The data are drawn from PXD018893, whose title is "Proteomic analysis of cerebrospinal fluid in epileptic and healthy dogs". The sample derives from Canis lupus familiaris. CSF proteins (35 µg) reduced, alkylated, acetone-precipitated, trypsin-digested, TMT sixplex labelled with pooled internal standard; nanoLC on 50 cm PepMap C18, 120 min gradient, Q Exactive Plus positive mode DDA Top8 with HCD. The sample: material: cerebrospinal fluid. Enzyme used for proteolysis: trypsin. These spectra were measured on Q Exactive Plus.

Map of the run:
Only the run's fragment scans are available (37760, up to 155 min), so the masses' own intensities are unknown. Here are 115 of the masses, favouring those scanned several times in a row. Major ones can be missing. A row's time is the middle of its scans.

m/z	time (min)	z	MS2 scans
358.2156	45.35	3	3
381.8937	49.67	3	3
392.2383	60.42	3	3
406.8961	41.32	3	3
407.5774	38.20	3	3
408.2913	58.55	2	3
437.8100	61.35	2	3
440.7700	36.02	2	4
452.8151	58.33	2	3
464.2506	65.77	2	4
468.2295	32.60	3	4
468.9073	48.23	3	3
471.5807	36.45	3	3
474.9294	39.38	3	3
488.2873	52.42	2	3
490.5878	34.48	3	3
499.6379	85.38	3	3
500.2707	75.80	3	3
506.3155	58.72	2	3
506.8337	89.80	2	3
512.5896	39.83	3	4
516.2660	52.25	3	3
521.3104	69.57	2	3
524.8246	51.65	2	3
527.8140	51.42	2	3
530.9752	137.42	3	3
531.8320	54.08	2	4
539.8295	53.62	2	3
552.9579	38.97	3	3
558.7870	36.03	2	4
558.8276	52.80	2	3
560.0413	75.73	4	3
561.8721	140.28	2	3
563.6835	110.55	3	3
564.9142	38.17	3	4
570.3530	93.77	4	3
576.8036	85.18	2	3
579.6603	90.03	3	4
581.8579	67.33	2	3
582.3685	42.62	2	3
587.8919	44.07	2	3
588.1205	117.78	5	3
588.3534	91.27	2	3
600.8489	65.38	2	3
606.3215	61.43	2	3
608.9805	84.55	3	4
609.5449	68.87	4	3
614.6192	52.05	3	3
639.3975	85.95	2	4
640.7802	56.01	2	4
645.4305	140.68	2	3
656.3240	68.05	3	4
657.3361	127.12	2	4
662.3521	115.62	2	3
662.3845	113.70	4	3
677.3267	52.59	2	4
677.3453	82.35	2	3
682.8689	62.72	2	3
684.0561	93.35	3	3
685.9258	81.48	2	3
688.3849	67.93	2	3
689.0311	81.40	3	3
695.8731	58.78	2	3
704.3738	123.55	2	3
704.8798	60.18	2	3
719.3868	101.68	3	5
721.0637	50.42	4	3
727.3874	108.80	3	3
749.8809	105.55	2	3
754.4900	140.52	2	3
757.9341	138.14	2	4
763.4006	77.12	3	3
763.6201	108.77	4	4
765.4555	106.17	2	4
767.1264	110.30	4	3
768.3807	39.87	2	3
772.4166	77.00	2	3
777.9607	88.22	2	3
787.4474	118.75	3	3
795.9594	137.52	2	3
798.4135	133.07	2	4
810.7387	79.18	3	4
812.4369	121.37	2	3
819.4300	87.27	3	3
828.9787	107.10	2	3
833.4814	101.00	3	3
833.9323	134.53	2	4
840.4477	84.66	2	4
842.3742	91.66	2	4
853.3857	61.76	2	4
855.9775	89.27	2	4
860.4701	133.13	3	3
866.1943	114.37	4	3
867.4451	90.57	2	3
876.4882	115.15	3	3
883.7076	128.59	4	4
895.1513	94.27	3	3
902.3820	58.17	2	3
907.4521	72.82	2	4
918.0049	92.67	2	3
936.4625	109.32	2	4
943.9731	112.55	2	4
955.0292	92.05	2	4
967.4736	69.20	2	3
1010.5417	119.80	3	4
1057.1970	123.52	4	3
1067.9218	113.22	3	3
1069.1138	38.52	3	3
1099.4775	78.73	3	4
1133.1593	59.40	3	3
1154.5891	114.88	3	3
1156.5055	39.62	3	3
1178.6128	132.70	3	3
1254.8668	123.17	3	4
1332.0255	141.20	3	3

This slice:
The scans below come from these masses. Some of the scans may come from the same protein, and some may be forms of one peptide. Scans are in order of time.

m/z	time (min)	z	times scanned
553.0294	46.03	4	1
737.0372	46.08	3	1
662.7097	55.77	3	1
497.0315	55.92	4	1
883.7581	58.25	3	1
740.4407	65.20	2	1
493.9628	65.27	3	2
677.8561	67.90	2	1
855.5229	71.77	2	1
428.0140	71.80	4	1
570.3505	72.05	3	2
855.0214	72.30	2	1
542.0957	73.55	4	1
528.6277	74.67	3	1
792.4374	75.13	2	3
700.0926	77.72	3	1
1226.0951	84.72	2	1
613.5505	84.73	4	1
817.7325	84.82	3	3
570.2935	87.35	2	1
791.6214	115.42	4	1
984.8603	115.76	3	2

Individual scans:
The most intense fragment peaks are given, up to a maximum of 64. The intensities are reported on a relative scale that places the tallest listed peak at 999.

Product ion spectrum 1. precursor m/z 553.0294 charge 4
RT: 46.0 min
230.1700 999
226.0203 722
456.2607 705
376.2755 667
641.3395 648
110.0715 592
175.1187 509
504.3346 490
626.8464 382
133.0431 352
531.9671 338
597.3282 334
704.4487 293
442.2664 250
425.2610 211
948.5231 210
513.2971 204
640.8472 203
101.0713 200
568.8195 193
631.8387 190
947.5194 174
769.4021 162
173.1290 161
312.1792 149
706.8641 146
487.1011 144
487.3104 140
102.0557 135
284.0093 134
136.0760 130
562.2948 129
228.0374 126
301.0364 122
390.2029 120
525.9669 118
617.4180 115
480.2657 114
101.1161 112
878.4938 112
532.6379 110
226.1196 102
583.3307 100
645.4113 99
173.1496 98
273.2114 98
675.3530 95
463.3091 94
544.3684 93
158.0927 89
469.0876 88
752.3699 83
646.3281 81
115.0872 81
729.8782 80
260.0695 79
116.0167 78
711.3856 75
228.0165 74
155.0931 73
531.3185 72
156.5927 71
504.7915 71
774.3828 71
Best hit: (+229.16)-EEARPVPQGSC(+57.02)QSELHR - very high
Protein: Insulin-like growth factor-binding protein 4 (RAPGEFL1, A0A8C0NGH5)
Peak assignments: 230.1700 -> whole tag, 456.2607 -> b6²⁺, 641.3395 -> y5, 110.0715 -> immonium H, 175.1187 -> y1, 133.0431 -> immonium C(cam), 597.3282 -> b9²⁺, 425.2610 -> y3, 640.8472 -> b10²⁺, 101.0713 -> immonium Q, 568.8195 -> b8²⁺, 631.8387 -> b10-H2O²⁺, 769.4021 -> y6, 312.1792 -> y2, 102.0557 -> immonium E, 158.0927 -> y1-NH3, 752.3699 -> y6-NH3, 156.5927 -> y2²⁺, 504.7915 -> b7²⁺

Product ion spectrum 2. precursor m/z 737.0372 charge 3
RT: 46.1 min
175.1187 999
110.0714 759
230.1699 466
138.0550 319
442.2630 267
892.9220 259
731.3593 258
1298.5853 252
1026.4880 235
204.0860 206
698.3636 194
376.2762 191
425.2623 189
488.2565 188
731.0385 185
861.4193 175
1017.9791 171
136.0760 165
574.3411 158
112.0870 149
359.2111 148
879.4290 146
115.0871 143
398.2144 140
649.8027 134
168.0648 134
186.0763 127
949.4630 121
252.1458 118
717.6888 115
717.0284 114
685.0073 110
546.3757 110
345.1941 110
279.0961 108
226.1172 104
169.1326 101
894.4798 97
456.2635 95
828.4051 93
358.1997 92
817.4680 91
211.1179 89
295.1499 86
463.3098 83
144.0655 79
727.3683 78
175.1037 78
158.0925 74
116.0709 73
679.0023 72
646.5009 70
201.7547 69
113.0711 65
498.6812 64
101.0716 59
Same neutral mass as scan 1, in a different charge state and at about the same time. The peaks in common include scan 1's b6²⁺, y1 and y3.
Best hit: (+229.16)-EEARPVPQGSC(+57.02)QSELHR - very high
Protein: Insulin-like growth factor-binding protein 4 (RAPGEFL1, A0A8C0NGH5)
Peak assignments: 175.1187 -> y1, 110.0714 -> immonium H, 230.1699 -> whole tag, 892.9220 -> b14²⁺, 731.3593 -> precursor-NH3³⁺, 1298.5853 -> y11, 698.3636 -> b4-NH3, 425.2623 -> y3, 488.2565 -> b2, 731.0385 -> precursor-H2O³⁺, 861.4193 -> y15²⁺, 1017.9791 -> b16²⁺, 112.0870 -> immonium R-NH3, 359.2111 -> b1, 398.2144 -> b5-NH3²⁺, 649.8027 -> y11²⁺, 949.4630 -> b15²⁺, 226.1172 -> internal PQ, 894.4798 -> b6-NH3, 456.2635 -> b6²⁺, 828.4051 -> b13²⁺, 358.1997 -> b4²⁺, 295.1499 -> y2-NH3, 158.0925 -> y1-NH3, 101.0716 -> immonium Q

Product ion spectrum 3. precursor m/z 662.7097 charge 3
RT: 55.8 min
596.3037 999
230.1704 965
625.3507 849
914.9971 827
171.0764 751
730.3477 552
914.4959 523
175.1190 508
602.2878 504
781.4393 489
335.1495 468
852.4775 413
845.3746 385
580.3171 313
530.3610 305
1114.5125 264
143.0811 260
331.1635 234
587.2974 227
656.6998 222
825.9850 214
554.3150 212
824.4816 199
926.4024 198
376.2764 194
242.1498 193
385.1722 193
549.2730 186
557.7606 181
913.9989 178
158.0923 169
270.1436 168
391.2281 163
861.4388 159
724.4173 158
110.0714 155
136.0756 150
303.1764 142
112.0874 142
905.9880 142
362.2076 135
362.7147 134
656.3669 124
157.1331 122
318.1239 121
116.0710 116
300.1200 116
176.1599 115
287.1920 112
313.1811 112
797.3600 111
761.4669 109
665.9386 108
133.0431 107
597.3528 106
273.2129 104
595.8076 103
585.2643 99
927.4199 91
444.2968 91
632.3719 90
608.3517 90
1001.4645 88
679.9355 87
Best hit: (+229.16)-K(+229.16)K(+229.16)DEGLYEC(+57.02)R isolated at M+1 - very high
Protein: V-set and transmembrane domain containing 2A (VSTM2A, A0A8P0PHR0)
Peak assignments: 230.1704 -> whole tag, 175.1190 -> y1, 335.1495 -> y2, 530.3610 -> b3²⁺, 656.6998 -> precursor-NH3³⁺, 825.9850 -> b8²⁺, 926.4024 -> y7, 158.0923 -> y1-NH3, 136.0756 -> immonium Y, 112.0874 -> immonium R-NH3, 656.3669 -> precursor-H2O³⁺, 318.1239 -> y2-NH3, 797.3600 -> y6, 761.4669 -> b7²⁺, 133.0431 -> immonium C(cam), 679.9355 -> b6²⁺

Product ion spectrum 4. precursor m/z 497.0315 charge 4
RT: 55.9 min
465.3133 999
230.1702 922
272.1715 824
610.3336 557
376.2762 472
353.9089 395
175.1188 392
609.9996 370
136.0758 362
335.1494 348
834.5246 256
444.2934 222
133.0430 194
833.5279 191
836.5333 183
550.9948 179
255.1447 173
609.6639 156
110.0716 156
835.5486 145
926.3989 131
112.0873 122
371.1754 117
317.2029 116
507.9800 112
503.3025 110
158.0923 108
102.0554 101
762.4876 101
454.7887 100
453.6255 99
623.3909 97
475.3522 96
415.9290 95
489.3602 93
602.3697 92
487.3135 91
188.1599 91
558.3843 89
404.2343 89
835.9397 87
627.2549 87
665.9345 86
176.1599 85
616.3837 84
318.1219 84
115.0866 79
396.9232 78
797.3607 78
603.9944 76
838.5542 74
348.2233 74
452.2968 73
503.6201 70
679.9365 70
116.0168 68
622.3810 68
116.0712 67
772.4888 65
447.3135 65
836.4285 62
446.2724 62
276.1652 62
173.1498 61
Best hit: (+229.16)-K(+229.16)K(+229.16)DEGLYEC(+57.02)R - very high
Protein: V-set and transmembrane domain containing 2A (VSTM2A, A0A8P0PHR0)
Peak assignments: 230.1702 -> whole tag, 353.9089 -> b3³⁺, 175.1188 -> y1, 136.0758 -> immonium Y, 335.1494 -> y2, 133.0430 -> immonium C(cam), 550.9948 -> b8³⁺, 926.3989 -> y7, 112.0873 -> immonium R-NH3, 507.9800 -> b7³⁺, 158.0923 -> y1-NH3, 102.0554 -> immonium E, 453.6255 -> b6³⁺, 623.3909 -> b5²⁺, 415.9290 -> b5³⁺, 627.2549 -> y4, 318.1219 -> y2-NH3, 396.9232 -> b4³⁺, 797.3607 -> y6, 679.9365 -> b6²⁺

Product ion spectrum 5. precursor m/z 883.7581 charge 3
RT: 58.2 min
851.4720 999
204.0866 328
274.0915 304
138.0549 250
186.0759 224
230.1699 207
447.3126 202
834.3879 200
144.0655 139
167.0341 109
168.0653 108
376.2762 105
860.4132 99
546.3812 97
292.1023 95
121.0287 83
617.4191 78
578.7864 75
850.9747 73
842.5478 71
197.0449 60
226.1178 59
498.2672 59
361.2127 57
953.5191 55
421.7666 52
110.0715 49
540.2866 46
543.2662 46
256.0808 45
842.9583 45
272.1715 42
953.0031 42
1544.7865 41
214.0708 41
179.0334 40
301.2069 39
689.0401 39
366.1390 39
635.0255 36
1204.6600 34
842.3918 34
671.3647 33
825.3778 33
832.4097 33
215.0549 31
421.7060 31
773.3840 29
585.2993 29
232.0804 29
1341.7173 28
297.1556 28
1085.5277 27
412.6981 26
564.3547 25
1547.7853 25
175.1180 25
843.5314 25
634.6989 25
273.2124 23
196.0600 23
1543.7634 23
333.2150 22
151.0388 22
Best hit: (+229.16)-MHSTSSPQAVAK(+229.16) with O-linked sugar of composition HexNAc1Hex1NeuAc2 (+947.323 Da); the site is not settled - high
Protein: V-set and transmembrane domain containing 2A (VSTM2A, A0A8P0PHR0)
Peak assignments: 851.4720 -> Y0²⁺, 204.0866 -> ox HexNAc, 274.0915 -> ox NeuAc-H2O, 138.0549 -> ox HexNAc fragment, 186.0759 -> ox HexNAc-H2O, 230.1699 -> whole tag, 447.3126 -> y2, 144.0655 -> ox HexNAc fragment, 168.0653 -> ox HexNAc-2H2O, 376.2762 -> y1, 860.4132 -> b6, 546.3812 -> y3, 292.1023 -> ox NeuAc, 617.4191 -> y4, 578.7864 -> b9²⁺, 226.1178 -> internal PQ, 498.2672 -> b2, 361.2127 -> b1, 421.7666 -> y6²⁺, 110.0715 -> immonium H, 543.2662 -> b8²⁺, 953.0031 -> Y1²⁺, 366.1390 -> ox HexHexNAc, 1204.6600 -> y10, 842.3918 -> b6-H2O, 671.3647 -> y11²⁺, 421.7060 -> b6-H2O²⁺, 773.3840 -> b5, 585.2993 -> b3, 1341.7173 -> y11, 297.1556 -> internal PQA, 1085.5277 -> b8, 333.2150 -> a1

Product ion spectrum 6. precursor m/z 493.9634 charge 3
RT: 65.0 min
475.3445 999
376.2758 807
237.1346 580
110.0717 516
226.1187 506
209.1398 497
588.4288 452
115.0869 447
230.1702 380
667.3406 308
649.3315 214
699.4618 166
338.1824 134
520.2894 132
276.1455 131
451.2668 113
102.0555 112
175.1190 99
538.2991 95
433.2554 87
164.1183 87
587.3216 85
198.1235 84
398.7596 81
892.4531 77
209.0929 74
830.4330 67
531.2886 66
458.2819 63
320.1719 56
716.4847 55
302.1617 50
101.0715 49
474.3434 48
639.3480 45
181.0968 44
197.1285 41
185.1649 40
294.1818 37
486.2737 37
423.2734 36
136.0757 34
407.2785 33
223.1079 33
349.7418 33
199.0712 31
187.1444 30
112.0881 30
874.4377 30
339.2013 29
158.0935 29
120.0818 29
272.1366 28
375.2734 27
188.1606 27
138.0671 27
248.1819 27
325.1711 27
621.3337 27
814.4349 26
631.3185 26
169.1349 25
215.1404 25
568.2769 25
Best hit: HVTLSEPQIVK(+229.16) - very high
Protein: Beta-2-microglobulin (B2M, A0A8C0TD81)
Peak assignments: 475.3445 -> y2, 376.2758 -> y1, 237.1346 -> b2, 110.0717 -> immonium H, 226.1187 -> internal PQ, 209.1398 -> a2, 588.4288 -> y3, 230.1702 -> whole tag, 667.3406 -> b6, 649.3315 -> b6-H2O, 699.4618 -> y4-NH3, 338.1824 -> b3, 520.2894 -> b5-H2O, 451.2668 -> b4, 102.0555 -> immonium E, 538.2991 -> b5, 433.2554 -> b4-H2O, 198.1235 -> internal PQ-CO, 398.7596 -> y5-NH3²⁺, 892.4531 -> b8, 320.1719 -> b3-H2O, 716.4847 -> y4, 101.0715 -> immonium Q, 639.3480 -> a6, 197.1285 -> internal TL-H2O, 423.2734 -> a4, 187.1444 -> internal TL-CO, 874.4377 -> b8-H2O, 339.2013 -> internal PQI, 325.1711 -> b6-H2O²⁺, 215.1404 -> internal TL

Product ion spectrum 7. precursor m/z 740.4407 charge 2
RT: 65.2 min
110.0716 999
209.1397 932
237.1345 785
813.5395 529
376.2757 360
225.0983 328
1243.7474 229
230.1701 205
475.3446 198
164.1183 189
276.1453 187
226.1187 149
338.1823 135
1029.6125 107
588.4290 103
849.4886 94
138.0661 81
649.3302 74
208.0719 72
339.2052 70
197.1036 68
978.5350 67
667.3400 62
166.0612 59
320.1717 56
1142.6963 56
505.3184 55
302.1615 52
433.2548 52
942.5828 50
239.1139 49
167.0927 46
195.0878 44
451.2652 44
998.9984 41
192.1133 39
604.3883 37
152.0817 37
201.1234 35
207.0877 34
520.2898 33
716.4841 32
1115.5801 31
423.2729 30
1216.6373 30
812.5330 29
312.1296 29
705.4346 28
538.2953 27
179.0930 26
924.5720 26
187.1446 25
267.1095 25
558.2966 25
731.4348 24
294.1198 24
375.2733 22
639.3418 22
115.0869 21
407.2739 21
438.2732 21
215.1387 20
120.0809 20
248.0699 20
Same neutral mass as scan 6, at another charge and at about the same time. The peaks in common include scan 6's b3, b4, b5, b6, y1, y2, y3 and y4.
Best hit: HVTLSEPQIVK(+229.16) - very high
Protein: Beta-2-microglobulin (B2M, A0A8C0TD81)
Peak assignments: 110.0716 -> immonium H, 209.1397 -> a2, 237.1345 -> b2, 813.5395 -> y5, 376.2757 -> y1, 1243.7474 -> y9, 230.1701 -> whole tag, 475.3446 -> y2, 226.1187 -> internal PQ, 338.1823 -> b3, 1029.6125 -> y7, 588.4290 -> y3, 649.3302 -> b6-H2O, 339.2052 -> internal PQI, 667.3400 -> b6, 320.1717 -> b3-H2O, 1142.6963 -> y8, 433.2548 -> b4-H2O, 942.5828 -> y6, 451.2652 -> b4, 201.1234 -> internal VT, 520.2898 -> b5-H2O, 716.4841 -> y4, 423.2729 -> a4, 538.2953 -> b5, 924.5720 -> y6-H2O, 187.1446 -> internal TL-CO, 731.4348 -> precursor-H2O²⁺, 639.3418 -> a6, 407.2739 -> y5²⁺, 438.2732 -> internal PQIV, 215.1387 -> internal TL

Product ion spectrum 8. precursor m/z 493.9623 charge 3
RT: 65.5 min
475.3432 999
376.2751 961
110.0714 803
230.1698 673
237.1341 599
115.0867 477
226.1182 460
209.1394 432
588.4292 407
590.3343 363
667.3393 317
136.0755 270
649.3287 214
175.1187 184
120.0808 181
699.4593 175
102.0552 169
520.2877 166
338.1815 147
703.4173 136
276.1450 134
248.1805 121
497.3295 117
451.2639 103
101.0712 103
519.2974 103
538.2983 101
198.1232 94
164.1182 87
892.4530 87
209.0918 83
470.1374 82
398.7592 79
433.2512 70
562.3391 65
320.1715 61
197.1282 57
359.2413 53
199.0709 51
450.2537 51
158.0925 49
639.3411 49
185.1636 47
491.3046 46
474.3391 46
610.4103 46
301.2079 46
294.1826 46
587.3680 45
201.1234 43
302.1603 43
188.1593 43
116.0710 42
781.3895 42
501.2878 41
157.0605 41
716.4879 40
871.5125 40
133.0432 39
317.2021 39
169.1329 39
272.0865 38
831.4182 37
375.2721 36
The same neutral mass as scan 7, in a different charge state and at about the same time. Shared peaks include that scan's b3, b4, b5, b6, y1, y2, y3 and y4.
Best hit: HVTLSEPQIVK(+229.16) - very high
Protein: Beta-2-microglobulin (B2M, A0A8C0TD81)
Peak assignments: 475.3432 -> y2, 376.2751 -> y1, 110.0714 -> immonium H, 230.1698 -> whole tag, 237.1341 -> b2, 226.1182 -> internal PQ, 209.1394 -> a2, 588.4292 -> y3, 667.3393 -> b6, 649.3287 -> b6-H2O, 699.4593 -> y4-NH3, 102.0552 -> immonium E, 520.2877 -> b5-H2O, 338.1815 -> b3, 451.2639 -> b4, 101.0712 -> immonium Q, 538.2983 -> b5, 198.1232 -> internal PQ-CO, 892.4530 -> b8, 398.7592 -> y5-NH3²⁺, 433.2512 -> b4-H2O, 320.1715 -> b3-H2O, 639.3411 -> a6, 201.1234 -> internal VT, 716.4879 -> y4

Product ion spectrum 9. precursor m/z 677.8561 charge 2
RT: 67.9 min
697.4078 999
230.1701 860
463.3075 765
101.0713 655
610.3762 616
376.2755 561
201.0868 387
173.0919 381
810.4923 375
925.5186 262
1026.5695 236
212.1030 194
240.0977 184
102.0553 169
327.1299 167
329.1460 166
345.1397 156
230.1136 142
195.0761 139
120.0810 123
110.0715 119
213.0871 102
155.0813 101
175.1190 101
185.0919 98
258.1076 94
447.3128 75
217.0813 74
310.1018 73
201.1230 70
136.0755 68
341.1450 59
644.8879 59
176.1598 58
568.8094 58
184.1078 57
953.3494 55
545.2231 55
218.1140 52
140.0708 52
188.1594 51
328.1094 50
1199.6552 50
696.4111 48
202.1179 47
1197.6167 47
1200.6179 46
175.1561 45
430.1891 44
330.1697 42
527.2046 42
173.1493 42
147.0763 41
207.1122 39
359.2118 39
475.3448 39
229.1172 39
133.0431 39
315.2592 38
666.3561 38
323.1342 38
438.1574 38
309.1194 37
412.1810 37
Best hit: AEQTDLSFSK(+229.16) - very high
Protein: Beta-2-microglobulin (B2M, A0A8C0TD81)
Peak assignments: 697.4078 -> y4, 230.1701 -> whole tag, 463.3075 -> y2, 101.0713 -> immonium Q, 610.3762 -> y3, 376.2755 -> y1, 201.0868 -> b2, 173.0919 -> a2, 810.4923 -> y5, 925.5186 -> y6, 1026.5695 -> y7, 212.1030 -> internal QT-H2O, 240.0977 -> internal EQ-H2O, 102.0553 -> immonium E, 327.1299 -> internal QTD-H2O, 329.1460 -> b3, 345.1397 -> internal QTD, 230.1136 -> internal QT, 120.0810 -> immonium F, 258.1076 -> internal EQ, 217.0813 -> internal TD, 201.1230 -> internal LS, 568.8094 -> y8-H2O²⁺, 545.2231 -> b5, 202.1179 -> internal QT-CO, 430.1891 -> b4, 527.2046 -> b5-H2O, 229.1172 -> internal DL, 412.1810 -> b4-H2O

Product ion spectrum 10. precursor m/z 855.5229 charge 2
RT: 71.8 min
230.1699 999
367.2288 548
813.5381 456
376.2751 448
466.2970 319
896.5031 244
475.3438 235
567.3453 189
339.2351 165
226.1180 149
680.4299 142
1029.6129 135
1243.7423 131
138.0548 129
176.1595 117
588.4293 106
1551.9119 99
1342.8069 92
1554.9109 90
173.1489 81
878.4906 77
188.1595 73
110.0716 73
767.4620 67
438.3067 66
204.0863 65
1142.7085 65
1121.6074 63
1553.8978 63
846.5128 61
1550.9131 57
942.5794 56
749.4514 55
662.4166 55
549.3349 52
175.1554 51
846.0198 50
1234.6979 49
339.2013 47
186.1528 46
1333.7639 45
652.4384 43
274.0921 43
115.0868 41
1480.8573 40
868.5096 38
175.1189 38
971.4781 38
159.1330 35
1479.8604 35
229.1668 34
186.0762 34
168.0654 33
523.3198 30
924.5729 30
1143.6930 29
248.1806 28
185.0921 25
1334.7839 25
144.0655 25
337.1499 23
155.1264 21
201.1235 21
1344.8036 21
Best hit: (+229.16)-HVTLSEPQIVK(+229.16) isolated at M+1 - very high
Protein: Beta-2-microglobulin (B2M, A0A8C0TD81)
Peak assignments: 230.1699 -> whole tag, 367.2288 -> b1, 813.5381 -> y5, 376.2751 -> y1, 466.2970 -> b2, 896.5031 -> b6, 475.3438 -> y2, 567.3453 -> b3, 339.2351 -> a1, 226.1180 -> internal PQ, 680.4299 -> b4, 1029.6129 -> y7, 1243.7423 -> y9, 588.4293 -> y3, 1342.8069 -> y10, 878.4906 -> b6-H2O, 110.0716 -> immonium H, 767.4620 -> b5, 438.3067 -> a2, 1142.7085 -> y8, 1121.6074 -> b8, 846.5128 -> precursor-NH3²⁺, 942.5794 -> y6, 749.4514 -> b5-H2O, 662.4166 -> b4-H2O, 549.3349 -> b3-H2O, 846.0198 -> precursor-H2O²⁺, 1234.6979 -> b9, 339.2013 -> internal PQI, 1333.7639 -> b10, 652.4384 -> a4, 868.5096 -> a6, 924.5729 -> y6-H2O, 201.1235 -> internal VT

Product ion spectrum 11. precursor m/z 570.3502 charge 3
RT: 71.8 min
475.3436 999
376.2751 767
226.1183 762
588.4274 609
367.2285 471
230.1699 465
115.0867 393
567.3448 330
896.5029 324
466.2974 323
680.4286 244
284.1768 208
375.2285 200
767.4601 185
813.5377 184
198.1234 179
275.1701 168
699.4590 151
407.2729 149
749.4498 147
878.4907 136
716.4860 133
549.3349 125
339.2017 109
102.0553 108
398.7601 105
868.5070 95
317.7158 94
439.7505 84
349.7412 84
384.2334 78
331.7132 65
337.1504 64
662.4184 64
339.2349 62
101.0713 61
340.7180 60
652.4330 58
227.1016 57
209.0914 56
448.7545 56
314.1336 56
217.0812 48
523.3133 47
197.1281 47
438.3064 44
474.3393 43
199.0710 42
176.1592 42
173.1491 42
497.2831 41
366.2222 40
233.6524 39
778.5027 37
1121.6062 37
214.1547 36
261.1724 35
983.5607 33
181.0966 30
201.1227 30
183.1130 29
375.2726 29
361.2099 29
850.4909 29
Relative to scan 6, the neutral mass is about 229.16 Da heavier. The peaks in common include that scan's y1, y2, y3 and y4. Shifted by that mass: that scan's b2 to 466.2974, b3 to 567.3448, b4 to 680.4286, b5 to 767.4601, b6 to 896.5029.
Best hit: (+229.16)-HVTLSEPQIVK(+229.16) - very high
Protein: Beta-2-microglobulin (B2M, A0A8C0TD81)
Peak assignments: 475.3436 -> y2, 376.2751 -> y1, 226.1183 -> internal PQ, 588.4274 -> y3, 367.2285 -> b1, 230.1699 -> whole tag, 567.3448 -> b3, 896.5029 -> b6, 466.2974 -> b2, 680.4286 -> b4, 284.1768 -> b3²⁺, 375.2285 -> b5-H2O²⁺, 767.4601 -> b5, 813.5377 -> y5, 198.1234 -> internal PQ-CO, 275.1701 -> b3-H2O²⁺, 699.4590 -> y4-NH3, 407.2729 -> y5²⁺, 749.4498 -> b5-H2O, 878.4907 -> b6-H2O, 716.4860 -> y4, 549.3349 -> b3-H2O, 339.2017 -> internal PQI, 102.0553 -> immonium E, 398.7601 -> y5-NH3²⁺, 868.5070 -> a6, 439.7505 -> b6-H2O²⁺, 384.2334 -> b5²⁺, 331.7132 -> b4-H2O²⁺, 662.4184 -> b4-H2O, 339.2349 -> a1, 101.0713 -> immonium Q, 340.7180 -> b4²⁺, 652.4330 -> a4, 227.1016 -> internal EP, 209.0914 -> internal EP-H2O, 448.7545 -> b6²⁺, 314.1336 -> internal SEP, 217.0812 -> internal SE, 438.3064 -> a2, 199.0710 -> internal SE-H2O, 497.2831 -> b7²⁺, 233.6524 -> b2²⁺, 1121.6062 -> b8, 201.1227 -> internal VT, 183.1130 -> internal VT-H2O

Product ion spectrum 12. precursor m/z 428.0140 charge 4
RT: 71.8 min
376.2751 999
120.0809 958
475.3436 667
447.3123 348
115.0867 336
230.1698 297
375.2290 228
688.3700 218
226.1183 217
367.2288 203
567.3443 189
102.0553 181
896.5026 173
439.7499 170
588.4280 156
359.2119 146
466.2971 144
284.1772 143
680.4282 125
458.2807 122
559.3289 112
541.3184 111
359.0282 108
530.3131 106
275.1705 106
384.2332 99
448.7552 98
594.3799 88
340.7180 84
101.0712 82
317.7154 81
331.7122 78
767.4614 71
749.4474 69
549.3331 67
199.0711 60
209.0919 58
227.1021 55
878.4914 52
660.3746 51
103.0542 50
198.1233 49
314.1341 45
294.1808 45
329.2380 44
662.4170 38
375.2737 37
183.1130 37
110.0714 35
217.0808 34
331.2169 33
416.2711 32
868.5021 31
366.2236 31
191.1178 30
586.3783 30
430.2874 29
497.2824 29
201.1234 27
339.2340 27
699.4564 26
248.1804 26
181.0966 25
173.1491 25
The same neutral mass as scan 11, in a different charge state and at about the same time. The peaks in common include scan 11's b5, b5²⁺, b6, b6²⁺, b7²⁺, y1, y2 and y3.
Best hit: (+229.16)-HVTLSEPQIVK(+229.16) - very high
Protein: Beta-2-microglobulin (B2M, A0A8C0TD81)
Peak assignments: 376.2751 -> y1, 475.3436 -> y2, 230.1698 -> whole tag, 375.2290 -> b5-H2O²⁺, 226.1183 -> internal PQ, 367.2288 -> b1, 567.3443 -> b3, 102.0553 -> immonium E, 896.5026 -> b6, 439.7499 -> b6-H2O²⁺, 588.4280 -> y3, 466.2971 -> b2, 284.1772 -> b3²⁺, 680.4282 -> b4, 275.1705 -> b3-H2O²⁺, 384.2332 -> b5²⁺, 448.7552 -> b6²⁺, 340.7180 -> b4²⁺, 101.0712 -> immonium Q, 331.7122 -> b4-H2O²⁺, 767.4614 -> b5, 749.4474 -> b5-H2O, 549.3331 -> b3-H2O, 199.0711 -> internal SE-H2O, 209.0919 -> internal EP-H2O, 227.1021 -> internal EP, 878.4914 -> b6-H2O, 198.1233 -> internal PQ-CO, 314.1341 -> internal SEP, 662.4170 -> b4-H2O, 183.1130 -> internal VT-H2O, 110.0714 -> immonium H, 217.0808 -> internal SE, 868.5021 -> a6, 497.2824 -> b7²⁺, 201.1234 -> internal VT, 339.2340 -> a1, 699.4564 -> y4-NH3

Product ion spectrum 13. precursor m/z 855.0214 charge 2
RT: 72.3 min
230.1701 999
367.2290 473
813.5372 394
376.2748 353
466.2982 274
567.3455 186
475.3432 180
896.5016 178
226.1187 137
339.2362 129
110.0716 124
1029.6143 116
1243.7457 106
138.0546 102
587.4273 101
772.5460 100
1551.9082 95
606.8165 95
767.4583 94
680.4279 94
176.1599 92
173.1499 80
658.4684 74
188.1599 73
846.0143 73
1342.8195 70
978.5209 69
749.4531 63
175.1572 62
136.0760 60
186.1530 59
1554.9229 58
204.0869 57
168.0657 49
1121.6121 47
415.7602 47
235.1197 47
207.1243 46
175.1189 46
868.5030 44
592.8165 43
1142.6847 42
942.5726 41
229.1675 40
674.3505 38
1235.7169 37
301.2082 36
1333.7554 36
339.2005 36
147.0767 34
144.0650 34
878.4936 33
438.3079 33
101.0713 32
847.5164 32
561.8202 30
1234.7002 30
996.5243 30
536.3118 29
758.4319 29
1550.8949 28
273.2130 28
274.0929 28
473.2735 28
The same neutral mass as scan 11, at another charge. Recurring here: that scan's b3, b4, b5, b6, b8, y1, y2 and y5.
Best hit: (+229.16)-HVTLSEPQIVK(+229.16) - very high
Protein: Beta-2-microglobulin (B2M, A0A8C0TD81)
Peak assignments: 230.1701 -> whole tag, 367.2290 -> b1, 813.5372 -> y5, 376.2748 -> y1, 466.2982 -> b2, 567.3455 -> b3, 475.3432 -> y2, 896.5016 -> b6, 226.1187 -> internal PQ, 339.2362 -> a1, 110.0716 -> immonium H, 1029.6143 -> y7, 1243.7457 -> y9, 767.4583 -> b5, 680.4279 -> b4, 846.0143 -> precursor-H2O²⁺, 1342.8195 -> y10, 749.4531 -> b5-H2O, 1121.6121 -> b8, 868.5030 -> a6, 1142.6847 -> y8, 942.5726 -> y6, 1333.7554 -> b10, 339.2005 -> internal PQI, 878.4936 -> b6-H2O, 438.3079 -> a2, 101.0713 -> immonium Q, 1234.7002 -> b9

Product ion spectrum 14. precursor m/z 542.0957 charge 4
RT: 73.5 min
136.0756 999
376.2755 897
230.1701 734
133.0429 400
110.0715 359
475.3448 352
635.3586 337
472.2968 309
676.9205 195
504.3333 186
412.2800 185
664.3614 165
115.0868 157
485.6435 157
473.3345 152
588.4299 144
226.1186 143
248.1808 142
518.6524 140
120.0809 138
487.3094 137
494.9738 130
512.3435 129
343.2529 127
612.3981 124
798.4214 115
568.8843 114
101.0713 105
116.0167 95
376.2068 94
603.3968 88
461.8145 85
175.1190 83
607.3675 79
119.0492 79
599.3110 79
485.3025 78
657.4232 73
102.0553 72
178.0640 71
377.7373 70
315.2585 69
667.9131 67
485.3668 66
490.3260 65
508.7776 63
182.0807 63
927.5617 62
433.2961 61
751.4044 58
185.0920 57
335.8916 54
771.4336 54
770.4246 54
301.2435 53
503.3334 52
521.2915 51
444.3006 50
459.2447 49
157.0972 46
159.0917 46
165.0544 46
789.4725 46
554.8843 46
Compared with scan 11, this peptide measures about 456.32 Da heavier. Recurring here: that scan's y1, y2 and y3. Moved by the same mass, divided by the ion's charge: scan 11's b2²⁺ to 461.8145 (b4²⁺ here), b3²⁺ to 512.3435 (b5²⁺ here), b4²⁺ to 568.8843 (b6²⁺ here), b5²⁺ to 612.3981 (b7²⁺ here), b6²⁺ to 676.9205 (b8²⁺ here).
Best hit: (+229.16)-VK(+229.16)HVTLSEPQIVK(+229.16) - very high
Protein: Beta-2-microglobulin (B2M, A0A8C0TD81)
Peak assignments: 376.2755 -> y1, 230.1701 -> whole tag, 110.0715 -> immonium H, 475.3448 -> y2, 676.9205 -> b8²⁺, 412.2800 -> b3²⁺, 588.4299 -> y3, 512.3435 -> b5²⁺, 612.3981 -> b7²⁺, 568.8843 -> b6²⁺, 101.0713 -> immonium Q, 603.3968 -> b7-H2O²⁺, 461.8145 -> b4²⁺, 102.0553 -> immonium E, 667.9131 -> b8-H2O²⁺, 301.2435 -> a1, 503.3334 -> b5-H2O²⁺, 789.4725 -> b10²⁺

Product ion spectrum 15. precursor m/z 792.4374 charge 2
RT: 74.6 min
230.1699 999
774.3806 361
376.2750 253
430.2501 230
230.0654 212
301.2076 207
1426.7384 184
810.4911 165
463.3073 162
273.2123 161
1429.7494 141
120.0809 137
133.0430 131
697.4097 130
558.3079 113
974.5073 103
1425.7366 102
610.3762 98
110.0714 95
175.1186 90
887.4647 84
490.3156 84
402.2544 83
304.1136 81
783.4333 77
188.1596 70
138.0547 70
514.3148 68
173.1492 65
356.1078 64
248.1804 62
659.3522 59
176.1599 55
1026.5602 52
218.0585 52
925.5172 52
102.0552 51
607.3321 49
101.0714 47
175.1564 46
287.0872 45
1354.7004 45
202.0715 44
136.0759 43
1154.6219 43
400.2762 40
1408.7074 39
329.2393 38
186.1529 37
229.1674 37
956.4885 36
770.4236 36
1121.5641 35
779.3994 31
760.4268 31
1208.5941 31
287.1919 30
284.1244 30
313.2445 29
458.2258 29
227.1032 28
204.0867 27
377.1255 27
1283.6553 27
Compared with scan 9, this peptide measures about 229.16 Da heavier. The peaks in common include scan 9's y1, y2, y3, y4, y5, y6 and y7. Shifted by that mass: scan 9's b2 to 430.2501, b3 to 558.3079, b4 to 659.3522, b5 to 774.3806.
Best hit: (+229.16)-AEQTDLSFSK(+229.16) - very high
Protein: Beta-2-microglobulin (B2M, A0A8C0TD81)
Peak assignments: 230.1699 -> whole tag, 774.3806 -> b5, 376.2750 -> y1, 430.2501 -> b2, 301.2076 -> b1, 810.4911 -> y5, 463.3073 -> y2, 273.2123 -> a1, 120.0809 -> immonium F, 697.4097 -> y4, 558.3079 -> b3, 974.5073 -> b7, 610.3762 -> y3, 887.4647 -> b6, 402.2544 -> a2, 783.4333 -> precursor-H2O²⁺, 659.3522 -> b4, 1026.5602 -> y7, 925.5172 -> y6, 102.0552 -> immonium E, 101.0714 -> immonium Q, 1154.6219 -> y8, 956.4885 -> b7-H2O, 1121.5641 -> b8, 1208.5941 -> b9, 458.2258 -> internal QTDL, 1283.6553 -> y9

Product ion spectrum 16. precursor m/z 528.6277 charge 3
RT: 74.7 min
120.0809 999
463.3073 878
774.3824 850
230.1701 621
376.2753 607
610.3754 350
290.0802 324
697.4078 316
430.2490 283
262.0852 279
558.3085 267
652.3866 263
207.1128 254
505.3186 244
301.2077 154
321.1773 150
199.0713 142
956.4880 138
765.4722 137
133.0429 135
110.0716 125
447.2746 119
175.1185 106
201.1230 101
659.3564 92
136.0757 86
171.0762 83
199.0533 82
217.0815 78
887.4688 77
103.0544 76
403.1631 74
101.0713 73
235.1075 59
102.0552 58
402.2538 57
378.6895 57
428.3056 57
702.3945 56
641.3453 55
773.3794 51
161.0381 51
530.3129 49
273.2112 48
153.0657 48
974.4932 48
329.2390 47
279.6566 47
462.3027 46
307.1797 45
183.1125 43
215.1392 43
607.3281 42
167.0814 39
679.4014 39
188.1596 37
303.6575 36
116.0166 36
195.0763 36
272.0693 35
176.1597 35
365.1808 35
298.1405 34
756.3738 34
Same neutral mass as scan 15, in a different charge state and at about the same time. Recurring here: scan 15's b4, b5, b6, b7, y1, y2, y3 and y4.
Best hit: (+229.16)-AEQTDLSFSK(+229.16) - very high
Protein: Beta-2-microglobulin (B2M, A0A8C0TD81)
Peak assignments: 120.0809 -> immonium F, 463.3073 -> y2, 774.3824 -> b5, 230.1701 -> whole tag, 376.2753 -> y1, 610.3754 -> y3, 697.4078 -> y4, 430.2490 -> b2, 558.3085 -> b3, 207.1128 -> internal SF-CO, 301.2077 -> b1, 199.0713 -> internal TD-H2O, 956.4880 -> b7-H2O, 201.1230 -> internal LS, 659.3564 -> b4, 217.0815 -> internal TD, 887.4688 -> b6, 101.0713 -> immonium Q, 235.1075 -> internal SF, 102.0552 -> immonium E, 402.2538 -> a2, 641.3453 -> b4-H2O, 530.3129 -> a3, 273.2112 -> a1, 974.4932 -> b7, 183.1125 -> internal LS-H2O, 679.4014 -> y4-H2O, 756.3738 -> b5-H2O

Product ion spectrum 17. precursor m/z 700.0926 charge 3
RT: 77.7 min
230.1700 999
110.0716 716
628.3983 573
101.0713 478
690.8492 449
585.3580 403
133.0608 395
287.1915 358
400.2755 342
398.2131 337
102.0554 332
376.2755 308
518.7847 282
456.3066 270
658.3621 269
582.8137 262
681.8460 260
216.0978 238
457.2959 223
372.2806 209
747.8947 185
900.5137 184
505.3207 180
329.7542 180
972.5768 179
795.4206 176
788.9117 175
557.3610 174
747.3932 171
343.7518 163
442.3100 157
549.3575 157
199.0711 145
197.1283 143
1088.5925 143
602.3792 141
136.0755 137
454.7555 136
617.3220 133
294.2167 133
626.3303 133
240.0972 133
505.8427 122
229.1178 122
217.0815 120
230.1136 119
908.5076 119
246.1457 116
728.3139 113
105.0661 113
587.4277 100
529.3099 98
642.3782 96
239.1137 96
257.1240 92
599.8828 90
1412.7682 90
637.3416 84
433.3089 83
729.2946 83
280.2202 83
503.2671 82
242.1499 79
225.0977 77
Best hit: (+229.16)-K(+229.16)VPQVSTPTLVEVSR - high
Protein: Albumin (ALB, P02769, Bos taurus), a common contaminant
Peak assignments: 230.1700 -> whole tag, 101.0713 -> immonium Q, 102.0554 -> immonium E, 456.3066 -> b4²⁺, 658.3621 -> y12²⁺, 900.5137 -> y8, 343.7518 -> b2²⁺, 549.3575 -> b6²⁺, 1088.5925 -> y10, 294.2167 -> b1²⁺, 505.8427 -> b5²⁺, 587.4277 -> b1, 599.8828 -> b7²⁺, 1412.7682 -> y13

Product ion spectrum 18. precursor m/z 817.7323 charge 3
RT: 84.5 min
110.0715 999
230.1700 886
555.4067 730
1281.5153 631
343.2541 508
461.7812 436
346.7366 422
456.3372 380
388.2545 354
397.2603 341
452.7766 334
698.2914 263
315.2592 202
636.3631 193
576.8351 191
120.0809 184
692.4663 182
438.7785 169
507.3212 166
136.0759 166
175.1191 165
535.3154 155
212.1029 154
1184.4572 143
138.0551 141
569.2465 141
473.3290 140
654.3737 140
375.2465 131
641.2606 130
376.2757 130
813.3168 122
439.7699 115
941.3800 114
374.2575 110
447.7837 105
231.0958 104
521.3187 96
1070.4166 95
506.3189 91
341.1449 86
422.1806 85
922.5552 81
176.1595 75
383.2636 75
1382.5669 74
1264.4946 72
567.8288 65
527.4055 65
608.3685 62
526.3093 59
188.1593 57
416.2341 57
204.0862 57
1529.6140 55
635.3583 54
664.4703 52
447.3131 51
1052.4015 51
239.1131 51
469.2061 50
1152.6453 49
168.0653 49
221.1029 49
Best hit: (+229.16)-LLVHTEFTPNEQDEFSC(+57.02)R - very high
Protein: Beta-2-microglobulin (B2M, A0A8C0TD81)
Peak assignments: 110.0715 -> immonium H, 230.1700 -> whole tag, 555.4067 -> b3, 1281.5153 -> y10, 343.2541 -> b1, 461.7812 -> b6²⁺, 346.7366 -> b4²⁺, 456.3372 -> b2, 388.2545 -> b5-H2O²⁺, 397.2603 -> b5²⁺, 452.7766 -> b6-H2O²⁺, 698.2914 -> y5, 315.2592 -> a1, 576.8351 -> b8-H2O²⁺, 120.0809 -> immonium F, 692.4663 -> b4, 175.1191 -> y1, 535.3154 -> b7²⁺, 212.1029 -> internal PN, 1184.4572 -> y9, 569.2465 -> y4, 641.2606 -> y10²⁺, 813.3168 -> y6, 941.3800 -> y7, 231.0958 -> internal TE, 1070.4166 -> y8, 341.1449 -> internal PNE, 422.1806 -> y3, 922.5552 -> b6, 1382.5669 -> y11, 1264.4946 -> y10-NH3, 527.4055 -> a3, 526.3093 -> b7-H2O²⁺, 664.4703 -> a4, 1052.4015 -> y8-H2O, 239.1131 -> internal HT, 469.2061 -> internal PNEQ, 221.1029 -> internal HT-H2O

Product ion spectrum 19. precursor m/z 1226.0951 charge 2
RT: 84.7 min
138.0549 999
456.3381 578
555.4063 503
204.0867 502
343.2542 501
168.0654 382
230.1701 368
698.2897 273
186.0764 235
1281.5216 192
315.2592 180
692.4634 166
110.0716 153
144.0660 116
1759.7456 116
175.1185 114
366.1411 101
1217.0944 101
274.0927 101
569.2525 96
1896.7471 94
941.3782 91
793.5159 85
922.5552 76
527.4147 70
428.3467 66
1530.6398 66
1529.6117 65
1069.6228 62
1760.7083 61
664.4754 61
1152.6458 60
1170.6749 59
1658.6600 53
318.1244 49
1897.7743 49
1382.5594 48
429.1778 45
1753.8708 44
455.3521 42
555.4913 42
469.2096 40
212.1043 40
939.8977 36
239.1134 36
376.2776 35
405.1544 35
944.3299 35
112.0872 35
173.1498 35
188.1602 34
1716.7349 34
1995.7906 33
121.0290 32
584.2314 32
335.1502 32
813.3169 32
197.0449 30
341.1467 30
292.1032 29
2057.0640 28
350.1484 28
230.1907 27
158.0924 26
Same neutral mass as scan 18, in a different charge state and at about the same time. Shared peaks include scan 18's b6, y1, y4, y5, y6, y7, y10 and y11.
Best hit: (+229.16)-LLVHTEFTPNEQDEFSC(+57.02)R - very high
Protein: Beta-2-microglobulin (B2M, A0A8C0TD81)
Peak assignments: 456.3381 -> b2, 555.4063 -> b3, 343.2542 -> b1, 230.1701 -> whole tag, 698.2897 -> y5, 1281.5216 -> y10, 315.2592 -> a1, 692.4634 -> b4, 110.0716 -> immonium H, 1759.7456 -> y14, 175.1185 -> y1, 1217.0944 -> precursor-H2O²⁺, 569.2525 -> y4, 941.3782 -> y7, 793.5159 -> b5, 922.5552 -> b6, 527.4147 -> a3, 428.3467 -> a2, 1529.6117 -> y12, 1069.6228 -> b7, 1152.6458 -> b8-H2O, 1170.6749 -> b8, 1658.6600 -> y13, 318.1244 -> y2-NH3, 1382.5594 -> y11, 1753.8708 -> b13, 212.1043 -> internal PN, 939.8977 -> y15-H2O²⁺, 239.1134 -> internal HT, 405.1544 -> y3-NH3, 112.0872 -> immonium R-NH3, 584.2314 -> y9-NH3²⁺, 335.1502 -> y2, 813.3169 -> y6, 341.1467 -> internal PNE, 158.0924 -> y1-NH3

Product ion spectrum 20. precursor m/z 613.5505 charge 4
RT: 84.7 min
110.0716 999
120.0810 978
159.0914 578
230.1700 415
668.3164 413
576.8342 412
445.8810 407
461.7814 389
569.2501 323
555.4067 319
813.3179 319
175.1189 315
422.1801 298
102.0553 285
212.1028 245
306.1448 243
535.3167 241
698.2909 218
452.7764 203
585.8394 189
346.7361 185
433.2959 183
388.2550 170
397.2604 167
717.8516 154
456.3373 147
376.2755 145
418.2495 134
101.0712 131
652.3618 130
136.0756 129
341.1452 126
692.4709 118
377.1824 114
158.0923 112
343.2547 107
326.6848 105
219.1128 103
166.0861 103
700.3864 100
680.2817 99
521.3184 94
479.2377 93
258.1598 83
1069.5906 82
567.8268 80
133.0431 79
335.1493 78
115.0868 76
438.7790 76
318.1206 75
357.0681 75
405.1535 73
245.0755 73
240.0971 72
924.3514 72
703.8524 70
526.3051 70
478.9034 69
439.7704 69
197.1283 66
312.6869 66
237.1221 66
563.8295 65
Same neutral mass as scan 18, at another charge and at about the same time. Recurring here: that scan's b5²⁺, b6²⁺, b7²⁺, y1, y3, y4, y5 and y6.
Best hit: (+229.16)-LLVHTEFTPNEQDEFSC(+57.02)R - very high
Protein: Beta-2-microglobulin (B2M, A0A8C0TD81)
Peak assignments: 110.0716 -> immonium H, 120.0810 -> immonium F, 230.1700 -> whole tag, 576.8342 -> b8-H2O²⁺, 461.7814 -> b6²⁺, 569.2501 -> y4, 555.4067 -> b3, 813.3179 -> y6, 175.1189 -> y1, 422.1801 -> y3, 102.0553 -> immonium E, 212.1028 -> internal PN, 535.3167 -> b7²⁺, 698.2909 -> y5, 452.7764 -> b6-H2O²⁺, 585.8394 -> b8²⁺, 346.7361 -> b4²⁺, 388.2550 -> b5-H2O²⁺, 397.2604 -> b5²⁺, 456.3373 -> b2, 101.0712 -> immonium Q, 341.1452 -> internal PNE, 692.4709 -> b4, 158.0923 -> y1-NH3, 343.2547 -> b1, 680.2817 -> y5-H2O, 133.0431 -> immonium C(cam), 335.1493 -> y2, 318.1206 -> y2-NH3, 405.1535 -> y3-NH3, 245.0755 -> internal DE, 924.3514 -> y7-NH3, 526.3051 -> b7-H2O²⁺

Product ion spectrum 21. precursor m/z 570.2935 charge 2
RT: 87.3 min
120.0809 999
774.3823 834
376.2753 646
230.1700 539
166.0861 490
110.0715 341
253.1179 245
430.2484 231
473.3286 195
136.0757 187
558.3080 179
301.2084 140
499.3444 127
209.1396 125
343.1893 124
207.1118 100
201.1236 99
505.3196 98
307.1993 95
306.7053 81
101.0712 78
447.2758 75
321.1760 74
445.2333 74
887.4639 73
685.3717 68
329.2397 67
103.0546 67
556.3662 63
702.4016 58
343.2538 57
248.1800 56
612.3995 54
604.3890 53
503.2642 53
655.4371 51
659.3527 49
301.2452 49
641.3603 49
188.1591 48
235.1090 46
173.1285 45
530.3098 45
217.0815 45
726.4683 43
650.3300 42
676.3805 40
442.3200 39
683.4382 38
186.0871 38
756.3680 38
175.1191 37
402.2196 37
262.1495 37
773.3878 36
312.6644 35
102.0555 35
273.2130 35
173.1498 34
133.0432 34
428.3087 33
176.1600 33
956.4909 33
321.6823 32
Compared with scan 15, this peptide measures about 444.29 Da lighter. Shared peaks include that scan's b1, b2, b3, b4, b5 and b6. Shifted by that mass: scan 15's y3 to 166.0861 (y1 here), y4 to 253.1179 (y2 here).
Best hit: (+229.16)-AEQTDLSF - very high
Protein: Beta-2-microglobulin (B2M, A0A8C0TD81)
Peak assignments: 120.0809 -> immonium F, 774.3823 -> b5, 230.1700 -> whole tag, 166.0861 -> y1, 253.1179 -> y2, 430.2484 -> b2, 558.3080 -> b3, 301.2084 -> b1, 201.1236 -> internal LS, 101.0712 -> immonium Q, 887.4639 -> b6, 659.3527 -> b4, 235.1090 -> y2-H2O, 173.1285 -> internal LS-CO, 530.3098 -> a3, 217.0815 -> internal TD, 756.3680 -> b5-H2O, 102.0555 -> immonium E, 273.2130 -> a1, 956.4909 -> b7-H2O

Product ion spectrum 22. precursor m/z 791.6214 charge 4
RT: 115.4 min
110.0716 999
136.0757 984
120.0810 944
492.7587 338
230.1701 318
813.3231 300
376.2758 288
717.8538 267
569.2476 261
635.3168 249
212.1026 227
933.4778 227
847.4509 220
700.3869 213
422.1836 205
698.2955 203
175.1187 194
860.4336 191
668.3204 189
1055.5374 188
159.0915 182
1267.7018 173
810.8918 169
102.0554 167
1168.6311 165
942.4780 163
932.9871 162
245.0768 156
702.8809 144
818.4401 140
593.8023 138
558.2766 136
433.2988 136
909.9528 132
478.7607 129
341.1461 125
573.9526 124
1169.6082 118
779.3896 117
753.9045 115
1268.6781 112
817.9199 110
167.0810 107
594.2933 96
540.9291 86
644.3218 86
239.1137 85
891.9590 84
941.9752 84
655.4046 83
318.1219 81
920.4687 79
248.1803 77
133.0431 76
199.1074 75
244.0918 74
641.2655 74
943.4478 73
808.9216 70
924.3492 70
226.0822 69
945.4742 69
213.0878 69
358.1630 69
Against scan 19, this peptide measures about 712.28 Da heavier. Recurring here: scan 19's y1, y4, y5 and y6. Moved by the same mass: scan 19's b1 to 1055.5374 (b6 here), b2 to 1168.6311 (b7 here), b3 to 1267.7018 (b8 here).
Best hit: (+229.16)-DWTFYLLVHTEFTPNEQDEFSC(+57.02)R - very high
Protein: Beta-2-microglobulin (B2M, A0A8C0TD81)
Peak assignments: 110.0716 -> immonium H, 136.0757 -> immonium Y, 120.0810 -> immonium F, 230.1701 -> whole tag, 813.3231 -> y6, 569.2476 -> y4, 212.1026 -> internal PN, 422.1836 -> y3, 698.2955 -> y5, 175.1187 -> y1, 1055.5374 -> b6, 159.0915 -> immonium W, 1267.7018 -> b8, 102.0554 -> immonium E, 1168.6311 -> b7, 942.4780 -> b13²⁺ M+1, 932.9871 -> b13-H2O²⁺, 245.0768 -> internal DE, 702.8809 -> b9²⁺, 341.1461 -> internal PNE, 779.3896 -> b4, 817.9199 -> b11²⁺, 239.1137 -> internal HT, 941.9752 -> b13²⁺, 318.1219 -> y2-NH3, 133.0431 -> immonium C(cam), 199.1074 -> internal TP, 244.0918 -> internal NE, 641.2655 -> y10²⁺, 808.9216 -> b11-H2O²⁺, 924.3492 -> y7-NH3, 226.0822 -> internal NE-H2O

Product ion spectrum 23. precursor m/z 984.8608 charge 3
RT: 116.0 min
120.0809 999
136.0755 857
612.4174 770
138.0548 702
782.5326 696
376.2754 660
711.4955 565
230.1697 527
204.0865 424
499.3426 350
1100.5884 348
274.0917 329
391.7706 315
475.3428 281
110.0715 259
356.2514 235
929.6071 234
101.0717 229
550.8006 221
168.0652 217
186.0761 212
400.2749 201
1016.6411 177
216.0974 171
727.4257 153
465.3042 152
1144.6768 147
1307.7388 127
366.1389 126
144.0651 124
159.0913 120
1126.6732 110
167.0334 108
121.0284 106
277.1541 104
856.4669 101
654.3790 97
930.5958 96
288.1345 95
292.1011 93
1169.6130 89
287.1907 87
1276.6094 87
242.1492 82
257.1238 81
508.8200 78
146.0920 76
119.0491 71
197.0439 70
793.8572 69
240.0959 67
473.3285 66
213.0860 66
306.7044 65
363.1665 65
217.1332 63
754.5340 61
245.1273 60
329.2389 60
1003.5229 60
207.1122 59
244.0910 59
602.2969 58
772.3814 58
Best hit: (+229.16)-GLVLIAFSQYLQ(+0.98)QC(+57.02)PFDEHVK(+229.16) isolated at M+1 - low; else (+229.16)-GLVLIAFSQ(+0.98)YLQQC(+57.02)PFDEHVK(+229.16) isolated at M+1 - very low
Protein: Albumin (ALB, P02769, Bos taurus), a common contaminant, if the peptide is right
Peak assignments for the leading candidate: 120.0809 -> immonium F, 136.0755 -> immonium Y, 376.2754 -> y1, 230.1697 -> whole tag, 499.3426 -> b3, 1100.5884 -> y7, 475.3428 -> y2, 110.0715 -> immonium H, 101.0717 -> immonium Q, 550.8006 -> y7²⁺, 400.2749 -> b2, 856.4669 -> y5, 287.1907 -> b1, 306.7044 -> y3²⁺, 363.1665 -> internal FSQ

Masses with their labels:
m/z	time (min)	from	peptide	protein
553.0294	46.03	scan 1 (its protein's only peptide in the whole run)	(+229.16)-EEARPVPQGSC(+57.02)QSELHR	RAPGEFL1 (rests on one peptide)
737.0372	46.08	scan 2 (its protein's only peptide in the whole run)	(+229.16)-EEARPVPQGSC(+57.02)QSELHR	RAPGEFL1 (rests on one peptide)
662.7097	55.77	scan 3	(+229.16)-K(+229.16)K(+229.16)DEGLYEC(+57.02)R isolated at M+1	VSTM2A
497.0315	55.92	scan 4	(+229.16)-K(+229.16)K(+229.16)DEGLYEC(+57.02)R	VSTM2A
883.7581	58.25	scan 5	(+229.16)-MHSTSSPQAVAK(+229.16) plus O-linked sugar of composition HexNAc1Hex1NeuAc2 (+947.323 Da), site not determined	VSTM2A
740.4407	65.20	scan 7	HVTLSEPQIVK(+229.16)	B2M
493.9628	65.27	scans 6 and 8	HVTLSEPQIVK(+229.16)	B2M
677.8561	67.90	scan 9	AEQTDLSFSK(+229.16)	B2M
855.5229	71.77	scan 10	(+229.16)-HVTLSEPQIVK(+229.16) isolated at M+1	B2M
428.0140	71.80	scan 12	(+229.16)-HVTLSEPQIVK(+229.16)	B2M
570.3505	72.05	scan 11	(+229.16)-HVTLSEPQIVK(+229.16)	B2M
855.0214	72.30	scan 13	(+229.16)-HVTLSEPQIVK(+229.16)	B2M
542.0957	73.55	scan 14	(+229.16)-VK(+229.16)HVTLSEPQIVK(+229.16)	B2M
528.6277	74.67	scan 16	(+229.16)-AEQTDLSFSK(+229.16)	B2M
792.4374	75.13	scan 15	(+229.16)-AEQTDLSFSK(+229.16)	B2M
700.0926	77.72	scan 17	(+229.16)-K(+229.16)VPQVSTPTLVEVSR	ALB of Bos taurus, a contaminant
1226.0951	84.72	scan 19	(+229.16)-LLVHTEFTPNEQDEFSC(+57.02)R	B2M
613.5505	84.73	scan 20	(+229.16)-LLVHTEFTPNEQDEFSC(+57.02)R	B2M
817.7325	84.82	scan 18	(+229.16)-LLVHTEFTPNEQDEFSC(+57.02)R	B2M
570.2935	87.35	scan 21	(+229.16)-AEQTDLSF	B2M
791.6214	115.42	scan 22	(+229.16)-DWTFYLLVHTEFTPNEQDEFSC(+57.02)R	B2M
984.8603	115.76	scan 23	(+229.16)-GLVLIAFSQYLQ(+0.98)QC(+57.02)PFDEHVK(+229.16) isolated at M+1 (only a guess)	ALB of Bos taurus, a contaminant, if the peptide is right

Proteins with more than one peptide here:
- Scans 3, 4 and 5: 2 peptides of V-set and transmembrane domain containing 2A (VSTM2A, A0A8P0PHR0). These scans cover residues 304-313 and 377-388 of its 421 residues.
- Scans 6, 7, 8, 9, 10, 11, 12, 13, 14, 15, 16, 18, 19, 20, 21 and 22: 6 peptides of Beta-2-microglobulin (B2M, A0A8C0TD81). These scans cover residues 75-120 of its 130 residues.